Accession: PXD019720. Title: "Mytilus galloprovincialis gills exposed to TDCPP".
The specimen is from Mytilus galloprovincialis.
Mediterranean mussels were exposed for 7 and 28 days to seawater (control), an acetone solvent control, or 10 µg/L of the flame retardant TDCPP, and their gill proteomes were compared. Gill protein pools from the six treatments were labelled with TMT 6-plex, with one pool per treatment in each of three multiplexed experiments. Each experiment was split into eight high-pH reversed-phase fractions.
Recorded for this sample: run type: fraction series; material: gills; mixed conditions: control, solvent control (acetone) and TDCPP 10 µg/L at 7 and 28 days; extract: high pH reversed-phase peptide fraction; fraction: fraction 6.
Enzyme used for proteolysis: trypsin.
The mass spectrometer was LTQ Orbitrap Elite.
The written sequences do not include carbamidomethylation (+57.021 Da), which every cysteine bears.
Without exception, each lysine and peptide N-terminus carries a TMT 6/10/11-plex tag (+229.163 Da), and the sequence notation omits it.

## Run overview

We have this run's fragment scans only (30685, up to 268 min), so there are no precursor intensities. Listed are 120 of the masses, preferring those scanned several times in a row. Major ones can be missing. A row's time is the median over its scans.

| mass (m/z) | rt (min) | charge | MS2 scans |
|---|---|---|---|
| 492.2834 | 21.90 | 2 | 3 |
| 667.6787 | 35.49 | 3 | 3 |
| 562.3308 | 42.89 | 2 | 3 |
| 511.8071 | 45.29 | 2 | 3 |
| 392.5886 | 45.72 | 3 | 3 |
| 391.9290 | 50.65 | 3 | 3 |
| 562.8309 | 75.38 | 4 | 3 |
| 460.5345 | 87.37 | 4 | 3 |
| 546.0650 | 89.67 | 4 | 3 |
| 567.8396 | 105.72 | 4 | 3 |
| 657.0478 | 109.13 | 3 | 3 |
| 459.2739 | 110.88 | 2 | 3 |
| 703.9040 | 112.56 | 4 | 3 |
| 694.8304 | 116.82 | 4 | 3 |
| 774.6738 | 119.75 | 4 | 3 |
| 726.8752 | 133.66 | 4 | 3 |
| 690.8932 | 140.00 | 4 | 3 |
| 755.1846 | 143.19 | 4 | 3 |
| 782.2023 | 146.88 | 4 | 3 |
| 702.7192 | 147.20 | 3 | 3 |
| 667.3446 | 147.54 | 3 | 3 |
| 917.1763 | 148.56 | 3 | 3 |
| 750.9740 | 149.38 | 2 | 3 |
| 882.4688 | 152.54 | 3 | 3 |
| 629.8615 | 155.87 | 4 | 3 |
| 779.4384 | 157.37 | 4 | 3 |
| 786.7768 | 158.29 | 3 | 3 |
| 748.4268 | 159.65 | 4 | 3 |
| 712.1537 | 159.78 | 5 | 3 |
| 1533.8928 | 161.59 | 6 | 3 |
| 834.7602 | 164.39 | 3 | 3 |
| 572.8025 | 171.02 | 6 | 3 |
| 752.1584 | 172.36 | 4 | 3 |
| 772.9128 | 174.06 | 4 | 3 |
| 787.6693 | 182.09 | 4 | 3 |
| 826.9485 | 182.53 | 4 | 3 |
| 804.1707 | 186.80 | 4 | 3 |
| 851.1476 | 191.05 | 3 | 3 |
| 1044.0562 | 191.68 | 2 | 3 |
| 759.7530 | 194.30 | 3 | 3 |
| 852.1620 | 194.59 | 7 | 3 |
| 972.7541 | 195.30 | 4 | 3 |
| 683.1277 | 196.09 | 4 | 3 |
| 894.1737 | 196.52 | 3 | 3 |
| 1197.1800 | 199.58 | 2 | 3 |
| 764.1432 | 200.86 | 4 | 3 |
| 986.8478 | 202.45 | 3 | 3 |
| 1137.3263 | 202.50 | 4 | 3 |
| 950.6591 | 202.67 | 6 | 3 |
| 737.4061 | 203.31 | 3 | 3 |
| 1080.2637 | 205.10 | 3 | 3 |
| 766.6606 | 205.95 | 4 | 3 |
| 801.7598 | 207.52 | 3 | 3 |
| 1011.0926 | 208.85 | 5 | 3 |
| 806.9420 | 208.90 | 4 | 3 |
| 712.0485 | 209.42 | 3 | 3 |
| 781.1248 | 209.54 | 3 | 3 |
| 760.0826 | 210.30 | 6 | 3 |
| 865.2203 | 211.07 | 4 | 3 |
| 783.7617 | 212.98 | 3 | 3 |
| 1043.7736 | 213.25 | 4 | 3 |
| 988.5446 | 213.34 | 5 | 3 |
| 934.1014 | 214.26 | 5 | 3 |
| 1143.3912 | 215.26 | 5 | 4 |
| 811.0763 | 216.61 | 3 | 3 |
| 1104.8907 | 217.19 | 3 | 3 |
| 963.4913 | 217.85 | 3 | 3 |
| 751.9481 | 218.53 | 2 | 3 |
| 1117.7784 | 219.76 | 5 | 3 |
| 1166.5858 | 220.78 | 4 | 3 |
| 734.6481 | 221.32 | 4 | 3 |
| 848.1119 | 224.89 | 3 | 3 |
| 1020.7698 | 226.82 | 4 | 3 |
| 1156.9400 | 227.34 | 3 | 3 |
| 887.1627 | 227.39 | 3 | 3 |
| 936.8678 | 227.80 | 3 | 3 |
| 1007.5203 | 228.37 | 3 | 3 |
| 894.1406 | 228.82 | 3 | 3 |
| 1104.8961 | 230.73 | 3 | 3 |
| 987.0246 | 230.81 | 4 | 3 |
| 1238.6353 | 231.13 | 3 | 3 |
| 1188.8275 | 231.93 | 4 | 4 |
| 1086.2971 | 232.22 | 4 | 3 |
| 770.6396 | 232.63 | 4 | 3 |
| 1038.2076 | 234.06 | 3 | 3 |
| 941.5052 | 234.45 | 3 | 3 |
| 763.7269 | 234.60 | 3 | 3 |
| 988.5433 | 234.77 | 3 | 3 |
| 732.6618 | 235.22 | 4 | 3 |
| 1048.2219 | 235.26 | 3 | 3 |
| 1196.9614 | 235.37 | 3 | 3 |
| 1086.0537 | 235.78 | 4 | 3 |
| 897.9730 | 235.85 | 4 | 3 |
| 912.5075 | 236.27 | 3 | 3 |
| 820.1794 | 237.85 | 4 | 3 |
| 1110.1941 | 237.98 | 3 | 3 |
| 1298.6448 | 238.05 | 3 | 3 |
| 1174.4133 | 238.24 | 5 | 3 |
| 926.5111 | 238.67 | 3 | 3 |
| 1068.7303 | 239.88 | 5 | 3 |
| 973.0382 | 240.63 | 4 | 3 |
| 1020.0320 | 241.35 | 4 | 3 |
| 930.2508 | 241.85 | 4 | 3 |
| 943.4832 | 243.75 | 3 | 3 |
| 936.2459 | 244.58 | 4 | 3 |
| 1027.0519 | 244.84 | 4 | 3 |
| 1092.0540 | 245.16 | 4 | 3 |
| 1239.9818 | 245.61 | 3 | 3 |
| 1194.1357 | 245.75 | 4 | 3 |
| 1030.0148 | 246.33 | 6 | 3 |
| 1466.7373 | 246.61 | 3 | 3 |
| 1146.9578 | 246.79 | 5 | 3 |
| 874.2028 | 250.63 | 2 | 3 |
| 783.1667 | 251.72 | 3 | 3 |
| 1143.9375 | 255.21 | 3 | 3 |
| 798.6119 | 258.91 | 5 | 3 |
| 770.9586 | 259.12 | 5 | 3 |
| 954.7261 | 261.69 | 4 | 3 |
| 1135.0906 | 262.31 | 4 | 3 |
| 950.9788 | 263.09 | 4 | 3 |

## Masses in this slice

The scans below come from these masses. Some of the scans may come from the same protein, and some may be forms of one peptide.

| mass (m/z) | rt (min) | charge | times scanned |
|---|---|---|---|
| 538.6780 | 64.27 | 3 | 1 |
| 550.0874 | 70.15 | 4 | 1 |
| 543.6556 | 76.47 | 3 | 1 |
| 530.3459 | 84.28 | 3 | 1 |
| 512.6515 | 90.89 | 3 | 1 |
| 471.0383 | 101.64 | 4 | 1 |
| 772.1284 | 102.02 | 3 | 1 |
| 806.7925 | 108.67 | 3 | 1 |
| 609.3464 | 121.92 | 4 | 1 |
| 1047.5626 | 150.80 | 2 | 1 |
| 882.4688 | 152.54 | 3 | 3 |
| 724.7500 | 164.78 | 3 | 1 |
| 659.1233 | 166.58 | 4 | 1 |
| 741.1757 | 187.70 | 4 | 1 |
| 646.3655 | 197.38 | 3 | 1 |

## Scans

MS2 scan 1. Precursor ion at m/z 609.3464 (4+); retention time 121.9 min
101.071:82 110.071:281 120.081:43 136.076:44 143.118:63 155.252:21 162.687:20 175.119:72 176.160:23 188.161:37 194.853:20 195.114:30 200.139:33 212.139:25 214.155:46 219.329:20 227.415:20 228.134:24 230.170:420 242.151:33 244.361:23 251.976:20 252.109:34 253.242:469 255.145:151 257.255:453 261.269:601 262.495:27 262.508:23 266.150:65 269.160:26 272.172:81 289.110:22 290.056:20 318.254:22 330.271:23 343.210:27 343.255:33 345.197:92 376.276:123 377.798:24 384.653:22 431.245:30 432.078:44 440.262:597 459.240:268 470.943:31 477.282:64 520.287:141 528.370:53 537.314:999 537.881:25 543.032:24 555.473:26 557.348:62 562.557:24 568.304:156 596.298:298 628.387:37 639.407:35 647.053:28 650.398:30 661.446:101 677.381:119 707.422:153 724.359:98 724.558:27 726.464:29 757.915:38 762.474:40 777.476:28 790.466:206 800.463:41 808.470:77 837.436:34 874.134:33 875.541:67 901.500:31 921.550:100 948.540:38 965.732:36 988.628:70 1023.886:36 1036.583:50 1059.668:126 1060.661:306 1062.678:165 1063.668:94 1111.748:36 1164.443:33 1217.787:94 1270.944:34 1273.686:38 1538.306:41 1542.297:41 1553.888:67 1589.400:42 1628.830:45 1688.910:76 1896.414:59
Fragment assignments:
175.119: y1 +R
272.172: y2 +P
343.210: y3 +A
440.262: y4 +P
537.314: y5 +P
269.160: y5 2+
650.398: y6 +I
707.422: y7 +G
808.470: y8 +T
921.550: y9 +L
1036.583: y10 +D
345.197: b1 +D
459.240: b2 +N
596.298: b3 +H
724.359: b4 +Q
837.436: b5 +L
255.145: y2-NH3
520.287: y5-NH3
431.245: a2
568.304: a3
195.114: internal PP
214.155: internal QL-CO
242.151: internal QL
252.109: internal NH
266.150: internal PPA
528.370: internal LGK
677.381: internal GKFD
101.071: imm(Q)
110.071: imm(H)
120.081: imm(F)
230.170: whole tag
Proposed peptide: DNHQLGKFDLTGIPPAPR [almost certain]
From: Endoplasmic reticulum chaperone BIP (MGAL_10B043700, A0A8B6DZ82)

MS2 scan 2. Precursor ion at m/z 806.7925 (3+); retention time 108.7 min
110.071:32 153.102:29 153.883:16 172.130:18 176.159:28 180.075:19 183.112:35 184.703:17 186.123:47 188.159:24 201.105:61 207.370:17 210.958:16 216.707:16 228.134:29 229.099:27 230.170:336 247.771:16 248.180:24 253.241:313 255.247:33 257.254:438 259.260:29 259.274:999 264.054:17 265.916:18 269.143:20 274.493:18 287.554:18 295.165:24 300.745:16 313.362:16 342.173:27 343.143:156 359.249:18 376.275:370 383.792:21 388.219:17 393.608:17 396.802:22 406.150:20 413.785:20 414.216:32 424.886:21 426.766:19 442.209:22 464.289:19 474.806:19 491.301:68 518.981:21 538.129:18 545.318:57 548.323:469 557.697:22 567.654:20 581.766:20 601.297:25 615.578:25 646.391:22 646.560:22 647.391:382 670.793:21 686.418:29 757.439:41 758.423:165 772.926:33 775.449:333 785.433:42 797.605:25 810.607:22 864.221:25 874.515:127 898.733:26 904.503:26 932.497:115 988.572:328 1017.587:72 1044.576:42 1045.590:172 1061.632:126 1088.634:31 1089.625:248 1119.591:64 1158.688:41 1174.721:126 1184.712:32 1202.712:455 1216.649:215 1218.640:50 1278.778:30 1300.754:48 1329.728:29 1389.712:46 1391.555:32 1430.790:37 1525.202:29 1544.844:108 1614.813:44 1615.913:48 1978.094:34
Fragment assignments:
376.275: y1 +K
491.301: y2 +D
548.323: y3 +G
647.391: y4 +V
775.449: y5 +Q
874.515: y6 +V
1119.591: y8 +MN
1216.649: y9 +P
1329.728: y10 +L
1044.576: y15 2+
988.572: b5
1089.625: b6 +T
545.318: b6 2+
1202.712: b7 +L
1430.790: b9 +PM
1544.844: b10 +N
772.926: b10 2+
359.249: y1-NH3
757.439: y5-H2O
758.423: y5-NH3
1184.712: b7-H2O
1061.632: a6
1174.721: a7
201.105: internal PM-CO
228.134: internal VQ
229.099: internal PM
342.173: internal NVQ
343.143: internal PMN
442.209: internal PMNV
230.170: whole tag
Proposed peptide: TNKGETLPMNVQVGDK [almost certain]
From: 10 kDa heat shock protein, mitochondrial (MGAL_10B046844, A0A8B6GRZ3)

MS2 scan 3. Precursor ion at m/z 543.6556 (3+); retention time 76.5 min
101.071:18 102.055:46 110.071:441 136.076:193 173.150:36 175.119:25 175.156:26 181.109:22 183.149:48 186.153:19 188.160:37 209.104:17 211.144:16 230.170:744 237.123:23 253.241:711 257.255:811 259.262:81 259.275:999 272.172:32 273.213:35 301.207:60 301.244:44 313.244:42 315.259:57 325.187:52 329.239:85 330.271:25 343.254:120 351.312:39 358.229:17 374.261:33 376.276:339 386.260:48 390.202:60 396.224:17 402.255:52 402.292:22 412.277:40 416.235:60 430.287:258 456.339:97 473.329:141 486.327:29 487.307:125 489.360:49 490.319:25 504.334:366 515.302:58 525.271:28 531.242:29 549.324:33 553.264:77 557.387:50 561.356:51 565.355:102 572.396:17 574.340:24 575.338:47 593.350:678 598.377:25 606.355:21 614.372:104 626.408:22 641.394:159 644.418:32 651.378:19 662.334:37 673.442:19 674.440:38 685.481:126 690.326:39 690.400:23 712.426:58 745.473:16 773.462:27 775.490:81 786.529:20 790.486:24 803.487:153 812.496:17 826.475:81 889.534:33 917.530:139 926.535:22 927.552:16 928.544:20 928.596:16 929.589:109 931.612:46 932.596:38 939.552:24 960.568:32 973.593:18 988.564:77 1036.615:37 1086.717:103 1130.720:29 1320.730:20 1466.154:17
Fragment assignments:
376.276: y1 +K
504.334: y2 +Q
641.394: y3 +H
712.426: y4 +A
826.475: y5 +N
939.552: y6 +L
1036.615: y7 +P
329.239: b1 +V
430.287: b2 +T
593.350: b3 +Y
690.400: b4 +P
803.487: b5 +L
917.530: b6 +N
988.564: b7 +A
486.327: y2-H2O
487.307: y2-NH3
412.277: b2-H2O
575.338: b3-H2O
301.244: a1
402.292: a2
565.355: a3
775.490: a5
889.534: a6
960.568: a7
325.187: internal PLN
396.224: internal PLNA
101.071: imm(Q)
110.071: imm(H)
136.076: imm(Y)
230.170: whole tag
Proposed peptide: VTYPLNAHQK [almost certain]
From: Hypoxia-inducible factor 1-alpha inhibitor (HIF hydroxylase) (MGAL_10B043240, A0A8B6G2T8)

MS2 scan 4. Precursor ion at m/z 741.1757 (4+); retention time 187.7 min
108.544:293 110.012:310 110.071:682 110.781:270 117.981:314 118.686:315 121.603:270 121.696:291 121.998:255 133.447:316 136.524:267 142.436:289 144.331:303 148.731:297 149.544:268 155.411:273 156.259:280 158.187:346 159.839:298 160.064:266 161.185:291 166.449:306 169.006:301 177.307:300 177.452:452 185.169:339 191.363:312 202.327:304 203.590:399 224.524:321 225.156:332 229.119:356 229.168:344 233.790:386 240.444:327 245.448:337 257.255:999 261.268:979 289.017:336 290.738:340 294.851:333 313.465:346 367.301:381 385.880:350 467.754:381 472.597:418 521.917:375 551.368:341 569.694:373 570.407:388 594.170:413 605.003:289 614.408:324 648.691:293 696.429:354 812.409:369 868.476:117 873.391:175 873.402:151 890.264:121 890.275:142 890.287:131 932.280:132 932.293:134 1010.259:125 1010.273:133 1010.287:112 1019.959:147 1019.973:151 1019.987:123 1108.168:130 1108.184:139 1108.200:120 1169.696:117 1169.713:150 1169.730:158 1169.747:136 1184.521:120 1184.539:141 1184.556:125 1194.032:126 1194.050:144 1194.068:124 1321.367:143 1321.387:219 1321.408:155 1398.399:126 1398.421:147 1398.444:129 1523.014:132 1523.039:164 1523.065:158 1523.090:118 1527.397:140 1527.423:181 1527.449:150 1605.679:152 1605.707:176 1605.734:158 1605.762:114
Fragment assignments: no assignments
Proposed peptide: no reliable match

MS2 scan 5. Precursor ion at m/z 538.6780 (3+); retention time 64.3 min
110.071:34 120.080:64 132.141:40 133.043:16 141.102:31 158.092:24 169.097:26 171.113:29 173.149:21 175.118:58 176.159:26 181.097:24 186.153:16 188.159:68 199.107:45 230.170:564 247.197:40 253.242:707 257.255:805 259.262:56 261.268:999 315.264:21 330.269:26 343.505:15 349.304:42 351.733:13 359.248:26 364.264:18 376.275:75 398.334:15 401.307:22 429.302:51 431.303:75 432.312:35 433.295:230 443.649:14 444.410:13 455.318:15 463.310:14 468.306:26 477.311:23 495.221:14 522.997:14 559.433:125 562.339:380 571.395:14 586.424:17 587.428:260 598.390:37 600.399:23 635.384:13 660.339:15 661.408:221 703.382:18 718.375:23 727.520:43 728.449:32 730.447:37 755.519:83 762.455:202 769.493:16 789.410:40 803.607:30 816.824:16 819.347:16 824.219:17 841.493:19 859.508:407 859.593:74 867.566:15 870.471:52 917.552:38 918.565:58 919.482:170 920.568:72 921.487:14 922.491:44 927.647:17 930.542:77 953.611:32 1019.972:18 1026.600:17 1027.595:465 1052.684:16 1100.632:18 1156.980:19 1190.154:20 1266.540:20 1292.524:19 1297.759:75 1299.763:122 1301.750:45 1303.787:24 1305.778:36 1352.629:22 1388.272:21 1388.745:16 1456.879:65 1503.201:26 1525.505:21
Fragment assignments:
376.275: y1 +K
433.295: y2 +G
562.339: y3 +E
661.408: y4 +V
762.455: y5 +T
859.508: y6 +P
930.542: y7 +A
1027.595: y8 +P
587.428: b1 +K
755.519: b3 +PA
953.611: b5 +PT
477.311: b5 2+
1052.684: b6 +V
359.248: y1-NH3
841.493: y6-H2O
468.306: b5-H2O 2+
559.433: a1
727.520: a3
230.170: whole tag
Proposed peptide: KPAPTVEGK [almost certain]
From: Vinculin (MGAL_10B058989, A0A8B6BJ49)

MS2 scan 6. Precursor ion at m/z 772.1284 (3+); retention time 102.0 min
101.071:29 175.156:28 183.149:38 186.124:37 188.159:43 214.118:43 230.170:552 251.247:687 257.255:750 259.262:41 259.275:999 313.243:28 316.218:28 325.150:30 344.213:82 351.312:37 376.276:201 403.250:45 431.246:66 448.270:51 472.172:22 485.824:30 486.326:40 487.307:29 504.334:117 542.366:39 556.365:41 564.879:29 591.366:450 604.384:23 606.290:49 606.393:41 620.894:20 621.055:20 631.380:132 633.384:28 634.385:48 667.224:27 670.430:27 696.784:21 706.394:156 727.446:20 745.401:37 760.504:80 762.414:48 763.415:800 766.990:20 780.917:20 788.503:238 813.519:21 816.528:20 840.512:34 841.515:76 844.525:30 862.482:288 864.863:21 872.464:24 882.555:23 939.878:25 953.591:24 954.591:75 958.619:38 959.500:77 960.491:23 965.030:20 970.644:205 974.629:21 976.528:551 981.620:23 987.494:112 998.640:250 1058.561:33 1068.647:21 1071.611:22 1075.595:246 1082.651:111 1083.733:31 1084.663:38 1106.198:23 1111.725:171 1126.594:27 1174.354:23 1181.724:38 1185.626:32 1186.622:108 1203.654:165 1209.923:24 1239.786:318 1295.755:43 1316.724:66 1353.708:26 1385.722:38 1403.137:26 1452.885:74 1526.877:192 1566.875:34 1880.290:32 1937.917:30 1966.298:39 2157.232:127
Fragment assignments:
376.276: y1 +K
504.334: y2 +Q
591.366: y3 +S
706.394: y4 +D
763.415: y5 +G
862.482: y6 +V
976.528: y7 +N
1075.595: y8 +V
1203.654: y9 +Q
1526.877: y12 +PII
344.213: b1 +N
431.246: b2 +S
788.503: b3 +K
998.640: b5 +PI
1111.725: b6 +I
556.365: b6 2+
1239.786: b7 +Q
1452.885: b9 +VN
486.326: y2-H2O
487.307: y2-NH3
745.401: y5-H2O
959.500: y7-NH3
1058.561: y8-NH3
1186.622: y9-NH3
981.620: b5-NH3
316.218: a1
403.250: a2
760.504: a3
970.644: a5
1083.733: a6
186.124: internal VN-CO
214.118: internal VN
101.071: imm(Q)
230.170: whole tag
Proposed peptide: NSKPIIQVNVGDSQK [almost certain]
From: Endoplasmic reticulum chaperone BIP (MGAL_10B043700, A0A8B6DZ82)

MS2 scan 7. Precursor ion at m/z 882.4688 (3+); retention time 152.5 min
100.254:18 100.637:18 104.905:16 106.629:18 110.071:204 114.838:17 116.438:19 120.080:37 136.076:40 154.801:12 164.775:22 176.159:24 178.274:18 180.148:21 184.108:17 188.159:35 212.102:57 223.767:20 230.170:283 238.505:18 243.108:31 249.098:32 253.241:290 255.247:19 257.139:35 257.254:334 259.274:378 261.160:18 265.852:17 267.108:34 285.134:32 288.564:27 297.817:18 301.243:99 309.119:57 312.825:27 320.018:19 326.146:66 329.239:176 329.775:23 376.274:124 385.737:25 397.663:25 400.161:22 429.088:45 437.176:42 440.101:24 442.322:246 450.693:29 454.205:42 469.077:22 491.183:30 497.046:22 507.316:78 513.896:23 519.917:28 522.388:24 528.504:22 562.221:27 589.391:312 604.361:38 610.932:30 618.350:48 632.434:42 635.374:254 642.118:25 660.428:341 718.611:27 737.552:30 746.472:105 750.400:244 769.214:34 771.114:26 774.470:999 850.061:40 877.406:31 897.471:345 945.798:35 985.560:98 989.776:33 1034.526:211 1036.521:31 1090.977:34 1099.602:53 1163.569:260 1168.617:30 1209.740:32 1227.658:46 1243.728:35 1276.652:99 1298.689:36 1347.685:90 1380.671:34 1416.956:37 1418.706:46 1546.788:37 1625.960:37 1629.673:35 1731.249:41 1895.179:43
Fragment assignments:
376.274: y1 +K
507.316: y2 +M
635.374: y3 +Q
750.400: y4 +D
897.471: y5 +F
1034.526: y6 +H
1163.569: y7 +E
1276.652: y8 +I
1347.685: y9 +A
1546.788: y11 +QA
329.239: b1 +V
442.322: b2 +L
589.391: b3 +F
660.428: b4 +A
774.470: b5 +N
985.560: b7 +PN
1099.602: b8 +N
1227.658: b9 +Q
1298.689: b10 +A
618.350: y3-NH3
301.243: a1
632.434: a4
746.472: a5
184.108: internal NP-CO
212.102: internal NP
243.108: internal NQ
249.098: internal EH-H2O
257.139: internal HF-CO
261.160: internal LF
267.108: internal EH
285.134: internal HF
326.146: internal NPN
400.161: internal HFD
454.205: internal PNNQ
110.071: imm(H)
120.080: imm(F)
230.170: whole tag
Proposed peptide: VLFANPNNQAAIEHFDQMK [almost certain]
From: Vinculin (MGAL_10B058989, A0A8B6BJ49)

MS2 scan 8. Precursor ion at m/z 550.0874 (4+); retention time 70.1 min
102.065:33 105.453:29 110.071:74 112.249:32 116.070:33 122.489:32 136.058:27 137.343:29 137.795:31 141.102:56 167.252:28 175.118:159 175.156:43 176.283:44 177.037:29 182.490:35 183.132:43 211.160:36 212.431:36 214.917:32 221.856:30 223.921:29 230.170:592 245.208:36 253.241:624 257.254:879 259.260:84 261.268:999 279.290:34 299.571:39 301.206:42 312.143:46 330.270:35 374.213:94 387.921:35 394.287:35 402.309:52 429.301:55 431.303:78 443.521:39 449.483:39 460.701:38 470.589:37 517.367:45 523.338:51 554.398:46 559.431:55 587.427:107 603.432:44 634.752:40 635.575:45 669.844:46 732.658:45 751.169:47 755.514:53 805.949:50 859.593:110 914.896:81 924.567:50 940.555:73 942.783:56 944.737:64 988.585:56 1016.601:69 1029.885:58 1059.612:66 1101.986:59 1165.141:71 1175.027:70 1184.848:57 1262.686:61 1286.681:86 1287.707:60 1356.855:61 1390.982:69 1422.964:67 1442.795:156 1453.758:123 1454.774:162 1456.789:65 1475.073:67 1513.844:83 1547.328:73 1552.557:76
Relative to scan 5, the neutral mass is about 583.31 Da heavier. The peaks in common include that scan's b1 and b3. Moved by the same mass: scan 5's y2 to 1016.601 (y7 here), y6 to 1442.795 (y11 here), y7 to 1513.844 (y12 here).
Fragment assignments:
175.118: y1 +R
374.213: y3 +QA
1016.601: y7
1442.795: y11
1513.844: y12 +A
805.949: y13 2+ +P
587.427: b1 +K
755.514: b3 +PA
559.431: a1
230.170: whole tag
Proposed peptide: KPAPTVEGKVEQAR [highly likely]
From: Vinculin (MGAL_10B058989, A0A8B6BJ49)

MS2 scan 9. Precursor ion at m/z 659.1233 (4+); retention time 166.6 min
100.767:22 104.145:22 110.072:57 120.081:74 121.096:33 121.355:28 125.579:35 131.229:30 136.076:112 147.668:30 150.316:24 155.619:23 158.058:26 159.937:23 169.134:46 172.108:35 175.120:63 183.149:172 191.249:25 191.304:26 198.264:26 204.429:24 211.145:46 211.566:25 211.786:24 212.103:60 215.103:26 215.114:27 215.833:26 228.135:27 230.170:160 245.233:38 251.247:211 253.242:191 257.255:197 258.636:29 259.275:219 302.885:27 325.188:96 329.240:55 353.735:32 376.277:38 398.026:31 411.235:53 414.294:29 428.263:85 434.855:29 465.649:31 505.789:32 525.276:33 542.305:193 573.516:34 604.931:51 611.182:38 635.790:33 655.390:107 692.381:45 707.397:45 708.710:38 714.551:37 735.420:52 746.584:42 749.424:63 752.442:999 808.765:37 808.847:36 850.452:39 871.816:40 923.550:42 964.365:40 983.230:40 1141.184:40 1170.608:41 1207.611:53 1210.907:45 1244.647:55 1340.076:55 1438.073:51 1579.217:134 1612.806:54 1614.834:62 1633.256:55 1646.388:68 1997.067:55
Fragment assignments:
175.120: y1 +R
428.263: y4 +PVG
542.305: y5 +N
655.390: y6 +L
752.442: y7 +P
329.240: b1 +V
692.381: b4 +SFE
749.424: b9 2+
215.114: y2-NH3
411.235: y4-NH3
525.276: y5-NH3
735.420: y7-NH3
325.188: internal PLN
707.397: internal EGKY
120.081: imm(F)
136.076: imm(Y)
230.170: whole tag
Proposed peptide: VSFEGKYEVVDGLPLNPVGR [highly likely]
From: ADP-ribose pyrophosphatase (MGAL_10B033370, A0A8B6BNP6)

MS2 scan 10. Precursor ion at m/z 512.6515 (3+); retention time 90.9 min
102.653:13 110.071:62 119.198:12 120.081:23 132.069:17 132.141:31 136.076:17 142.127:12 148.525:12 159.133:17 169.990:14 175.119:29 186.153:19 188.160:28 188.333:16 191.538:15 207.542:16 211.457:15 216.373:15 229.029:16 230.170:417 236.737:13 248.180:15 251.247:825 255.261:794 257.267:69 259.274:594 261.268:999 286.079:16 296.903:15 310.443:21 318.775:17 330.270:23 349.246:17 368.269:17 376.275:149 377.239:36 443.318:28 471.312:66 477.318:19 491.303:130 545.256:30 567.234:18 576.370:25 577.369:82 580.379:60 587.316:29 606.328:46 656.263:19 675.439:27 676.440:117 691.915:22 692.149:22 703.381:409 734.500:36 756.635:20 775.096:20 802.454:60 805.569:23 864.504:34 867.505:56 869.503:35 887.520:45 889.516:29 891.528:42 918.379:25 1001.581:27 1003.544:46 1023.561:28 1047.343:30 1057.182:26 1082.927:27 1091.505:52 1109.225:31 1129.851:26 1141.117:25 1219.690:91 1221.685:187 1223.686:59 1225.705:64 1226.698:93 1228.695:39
Fragment assignments:
376.275: y1 +K
491.303: y2 +D
606.328: y3 +D
703.381: y4 +P
802.454: y5 +V
377.239: b1 +F
734.500: b2 +K
349.246: a1
805.569: a3
120.081: imm(F)
230.170: whole tag
Proposed peptide: FKVPDDK [highly likely]
From: ADP-ribose pyrophosphatase (MGAL_10B033370, A0A8B6BNP6)

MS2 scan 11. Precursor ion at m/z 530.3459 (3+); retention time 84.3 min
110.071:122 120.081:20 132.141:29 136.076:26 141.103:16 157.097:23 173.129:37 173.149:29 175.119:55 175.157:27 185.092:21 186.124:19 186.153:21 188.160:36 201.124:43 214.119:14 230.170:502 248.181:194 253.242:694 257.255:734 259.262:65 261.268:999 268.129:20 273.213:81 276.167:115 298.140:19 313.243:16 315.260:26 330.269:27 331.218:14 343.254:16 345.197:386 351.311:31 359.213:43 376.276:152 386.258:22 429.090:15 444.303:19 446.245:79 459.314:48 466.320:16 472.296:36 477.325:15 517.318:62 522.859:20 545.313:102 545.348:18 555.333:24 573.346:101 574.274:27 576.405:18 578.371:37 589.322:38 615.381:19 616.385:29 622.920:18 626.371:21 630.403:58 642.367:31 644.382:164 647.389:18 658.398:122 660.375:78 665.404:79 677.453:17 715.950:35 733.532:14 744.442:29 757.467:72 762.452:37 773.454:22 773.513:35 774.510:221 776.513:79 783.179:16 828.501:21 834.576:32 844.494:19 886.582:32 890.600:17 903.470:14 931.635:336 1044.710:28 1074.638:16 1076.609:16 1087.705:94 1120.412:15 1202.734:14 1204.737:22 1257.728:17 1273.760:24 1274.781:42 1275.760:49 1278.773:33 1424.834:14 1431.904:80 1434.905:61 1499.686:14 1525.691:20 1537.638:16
Fragment assignments:
376.276: y1 +K
733.532: y2 +K
834.576: y3 +T
931.635: y4 +P
466.320: y4 2+
1044.710: y5 +I
522.859: y5 2+
622.920: y7 2+ +TV
345.197: b1 +N[+0.9840]
446.245: b2 +T
545.313: b3 +V
658.398: b4 +I
517.318: a3
630.403: a4
230.170: whole tag
Proposed peptide: N[+0.9840]TVIPTKK [almost certain]
From: Endoplasmic reticulum chaperone BIP (MGAL_10B043700, A0A8B6DZ82)

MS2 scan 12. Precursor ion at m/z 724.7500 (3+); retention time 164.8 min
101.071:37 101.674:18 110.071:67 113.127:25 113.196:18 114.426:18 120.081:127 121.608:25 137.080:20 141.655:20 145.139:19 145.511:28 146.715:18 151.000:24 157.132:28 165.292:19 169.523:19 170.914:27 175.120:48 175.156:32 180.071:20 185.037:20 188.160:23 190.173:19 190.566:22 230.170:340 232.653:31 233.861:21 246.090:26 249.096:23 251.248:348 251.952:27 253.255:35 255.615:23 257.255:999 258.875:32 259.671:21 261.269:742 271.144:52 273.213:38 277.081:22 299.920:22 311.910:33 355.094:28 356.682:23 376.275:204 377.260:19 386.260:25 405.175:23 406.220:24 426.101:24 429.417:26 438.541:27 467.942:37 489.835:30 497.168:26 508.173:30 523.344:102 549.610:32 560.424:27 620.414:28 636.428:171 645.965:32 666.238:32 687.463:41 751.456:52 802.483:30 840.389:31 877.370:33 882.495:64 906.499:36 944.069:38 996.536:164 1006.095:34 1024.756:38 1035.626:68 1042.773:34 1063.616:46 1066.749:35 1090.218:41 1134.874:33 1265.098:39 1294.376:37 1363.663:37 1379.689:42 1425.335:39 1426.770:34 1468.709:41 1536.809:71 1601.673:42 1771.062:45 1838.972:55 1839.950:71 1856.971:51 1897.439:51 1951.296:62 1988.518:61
Fragment assignments:
376.275: y1 +K
523.344: y2 +F
636.428: y3 +L
751.456: y4 +D
882.495: y5 +M
996.536: y6 +N
1063.616: b5
1536.809: b9
273.213: a1
1035.626: a5
120.081: imm(F)
230.170: whole tag
Proposed peptide: AKFEELNMDLFK [almost certain]
From: a variant or close relative of Endoplasmic reticulum chaperone BIP (MGAL_10B043700, A0A8B6DZ82)

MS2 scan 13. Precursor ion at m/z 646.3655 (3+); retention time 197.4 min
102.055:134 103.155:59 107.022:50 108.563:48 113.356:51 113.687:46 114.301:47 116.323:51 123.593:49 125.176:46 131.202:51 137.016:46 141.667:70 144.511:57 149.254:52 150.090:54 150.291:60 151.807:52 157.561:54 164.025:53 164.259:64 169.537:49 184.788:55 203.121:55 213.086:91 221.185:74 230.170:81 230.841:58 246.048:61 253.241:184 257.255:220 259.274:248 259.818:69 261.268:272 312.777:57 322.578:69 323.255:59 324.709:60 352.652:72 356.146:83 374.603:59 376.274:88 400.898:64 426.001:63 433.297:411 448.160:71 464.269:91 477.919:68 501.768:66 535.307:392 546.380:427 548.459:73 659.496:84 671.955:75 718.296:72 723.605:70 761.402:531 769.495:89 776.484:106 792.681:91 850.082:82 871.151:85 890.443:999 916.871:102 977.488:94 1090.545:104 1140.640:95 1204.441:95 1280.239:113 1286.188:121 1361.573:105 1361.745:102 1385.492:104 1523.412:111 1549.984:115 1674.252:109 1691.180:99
Fragment assignments:
376.274: y1 +K
433.297: y2 +G
546.380: y3 +L
776.484: y5 +MV
464.269: b2 +SF
535.307: b3 +A
761.402: b5 +PE
890.443: b6 +E
356.146: internal PEE
102.055: imm(E)
230.170: whole tag
Proposed peptide: SFAPEEISAMVLGK [almost certain]
From: Endoplasmic reticulum chaperone BIP (MGAL_10B043700, A0A8B6DZ82)

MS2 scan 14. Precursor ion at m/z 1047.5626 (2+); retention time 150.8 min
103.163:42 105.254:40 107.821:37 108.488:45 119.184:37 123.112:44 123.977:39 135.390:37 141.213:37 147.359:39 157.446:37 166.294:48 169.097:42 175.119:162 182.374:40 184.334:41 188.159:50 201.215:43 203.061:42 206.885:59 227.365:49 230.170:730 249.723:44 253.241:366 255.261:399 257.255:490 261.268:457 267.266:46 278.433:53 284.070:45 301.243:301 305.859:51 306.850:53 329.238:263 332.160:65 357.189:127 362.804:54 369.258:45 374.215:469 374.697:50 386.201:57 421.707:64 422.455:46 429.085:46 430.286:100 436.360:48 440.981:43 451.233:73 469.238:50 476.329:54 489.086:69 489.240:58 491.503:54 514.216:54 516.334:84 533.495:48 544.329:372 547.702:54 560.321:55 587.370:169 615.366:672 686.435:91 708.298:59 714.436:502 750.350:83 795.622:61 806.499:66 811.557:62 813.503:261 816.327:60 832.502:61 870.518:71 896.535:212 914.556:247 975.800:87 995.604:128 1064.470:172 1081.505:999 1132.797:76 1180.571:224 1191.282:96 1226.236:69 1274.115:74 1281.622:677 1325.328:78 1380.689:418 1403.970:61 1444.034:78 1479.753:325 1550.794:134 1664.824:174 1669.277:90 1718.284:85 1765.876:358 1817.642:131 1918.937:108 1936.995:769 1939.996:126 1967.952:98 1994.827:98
Fragment assignments:
175.119: y1 +R
374.215: y3 +AQ
489.240: y4 +D
750.350: y6 +FN
1081.505: y9 +PAY
1180.571: y10 +V
1281.622: y11 +T
1380.689: y12 +V
1479.753: y13 +V
1550.794: y14 +A
1664.824: y15 +N
1765.876: y16 +T
329.238: b1 +V
430.286: b2 +T
544.329: b3 +N
615.366: b4 +A
714.436: b5 +V
813.503: b6 +V
914.556: b7 +T
357.189: y3-NH3
1064.470: y9-NH3
896.535: b7-H2O
995.604: b8-H2O
301.243: a1
516.334: a3
587.370: a4
686.435: a5
169.097: internal PA
332.160: internal PAY
386.201: internal TNAV
708.298: internal PAYFND
230.170: whole tag
Proposed peptide: VTNAVVTVPAYFNDAQR [almost certain]
From: Endoplasmic reticulum chaperone BIP (MGAL_10B043700, A0A8B6DZ82)

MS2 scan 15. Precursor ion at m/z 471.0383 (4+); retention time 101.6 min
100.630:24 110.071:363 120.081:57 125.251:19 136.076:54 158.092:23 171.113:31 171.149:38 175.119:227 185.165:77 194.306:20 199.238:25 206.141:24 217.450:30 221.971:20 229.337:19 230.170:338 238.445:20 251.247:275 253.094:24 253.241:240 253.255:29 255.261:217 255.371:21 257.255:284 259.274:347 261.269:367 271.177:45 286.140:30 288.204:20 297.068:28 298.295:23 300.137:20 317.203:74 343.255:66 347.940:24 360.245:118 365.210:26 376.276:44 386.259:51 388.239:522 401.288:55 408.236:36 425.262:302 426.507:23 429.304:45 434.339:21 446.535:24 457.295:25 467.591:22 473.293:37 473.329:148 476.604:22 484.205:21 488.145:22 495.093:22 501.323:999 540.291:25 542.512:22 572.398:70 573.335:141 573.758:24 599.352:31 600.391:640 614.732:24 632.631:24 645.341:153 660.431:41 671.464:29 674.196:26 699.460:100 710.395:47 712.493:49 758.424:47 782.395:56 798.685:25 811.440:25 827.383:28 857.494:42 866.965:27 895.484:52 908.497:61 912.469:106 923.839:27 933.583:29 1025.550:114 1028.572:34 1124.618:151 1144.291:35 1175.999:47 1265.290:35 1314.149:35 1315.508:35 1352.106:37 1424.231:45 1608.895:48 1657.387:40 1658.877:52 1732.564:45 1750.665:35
Fragment assignments:
175.119: y1 +R
288.204: y2 +L
425.262: y3 +H
540.291: y4 +D
317.203: b1 +S
388.239: b2 +A
501.323: b3 +L
600.391: b4 +V
699.460: b5 +V
158.092: y1-NH3
271.177: y2-NH3
408.236: y3-NH3
360.245: a2
473.329: a3
572.398: a4
671.464: a5
171.113: internal IG
253.094: internal DH
286.140: internal IGD
473.293: internal DK
645.341: internal GDKD
110.071: imm(H)
230.170: whole tag
Proposed peptide: SALVVIGDKDHLR [almost certain]
From: Disease resistance R13L4/SHOC-2-like LRR domain-containing protein (MGAL_10B091542, A0A8B6EQJ3)

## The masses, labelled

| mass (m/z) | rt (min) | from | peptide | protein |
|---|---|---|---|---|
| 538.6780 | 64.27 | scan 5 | KPAPTVEGK | Vinculin (A0A8B6BJ49) |
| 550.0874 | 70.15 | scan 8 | KPAPTVEGKVEQAR | Vinculin (A0A8B6BJ49) |
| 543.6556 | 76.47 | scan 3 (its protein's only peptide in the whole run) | VTYPLNAHQK | Hypoxia-inducible factor 1-alpha inhibitor (HIF hydroxylase) (A0A8B6G2T8) (rests on one peptide) |
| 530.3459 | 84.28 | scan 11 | N[+0.9840]TVIPTKK | Endoplasmic reticulum chaperone BIP (A0A8B6DZ82) |
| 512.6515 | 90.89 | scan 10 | FKVPDDK | ADP-ribose pyrophosphatase (A0A8B6BNP6) |
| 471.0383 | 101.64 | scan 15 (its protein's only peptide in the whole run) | SALVVIGDKDHLR | Disease resistance R13L4/SHOC-2-like LRR domain-containing protein (A0A8B6EQJ3) (rests on one peptide) |
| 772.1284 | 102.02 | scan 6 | NSKPIIQVNVGDSQK | Endoplasmic reticulum chaperone BIP (A0A8B6DZ82) |
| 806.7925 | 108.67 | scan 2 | TNKGETLPMNVQVGDK | 10 kDa heat shock protein, mitochondrial (A0A8B6GRZ3) |
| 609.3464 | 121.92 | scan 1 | DNHQLGKFDLTGIPPAPR | Endoplasmic reticulum chaperone BIP (A0A8B6DZ82) |
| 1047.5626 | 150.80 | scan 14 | VTNAVVTVPAYFNDAQR | Endoplasmic reticulum chaperone BIP (A0A8B6DZ82) |
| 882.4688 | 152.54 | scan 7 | VLFANPNNQAAIEHFDQMK | Vinculin (A0A8B6BJ49) |
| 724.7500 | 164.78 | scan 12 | AKFEELNMDLFK | a variant or close relative of Endoplasmic reticulum chaperone BIP (A0A8B6DZ82) |
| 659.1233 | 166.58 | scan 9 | VSFEGKYEVVDGLPLNPVGR | ADP-ribose pyrophosphatase (A0A8B6BNP6) |
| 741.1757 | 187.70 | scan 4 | unassigned | - |
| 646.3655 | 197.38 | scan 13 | SFAPEEISAMVLGK | Endoplasmic reticulum chaperone BIP (A0A8B6DZ82) |

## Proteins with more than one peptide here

- Scans 1, 6, 11, 12, 13 and 14: 6 peptides of Endoplasmic reticulum chaperone BIP (MGAL_10B043700, A0A8B6DZ82) or of its close relatives.
- Scans 5, 7 and 8: 3 peptides of Vinculin (MGAL_10B058989, A0A8B6BJ49). These scans cover residues 380-393 and 574-592 of its 972 residues.
- Scans 9 and 10: 2 peptides of ADP-ribose pyrophosphatase (MGAL_10B033370, A0A8B6BNP6). These scans cover residues 82-88 and 139-158 of its 342 residues.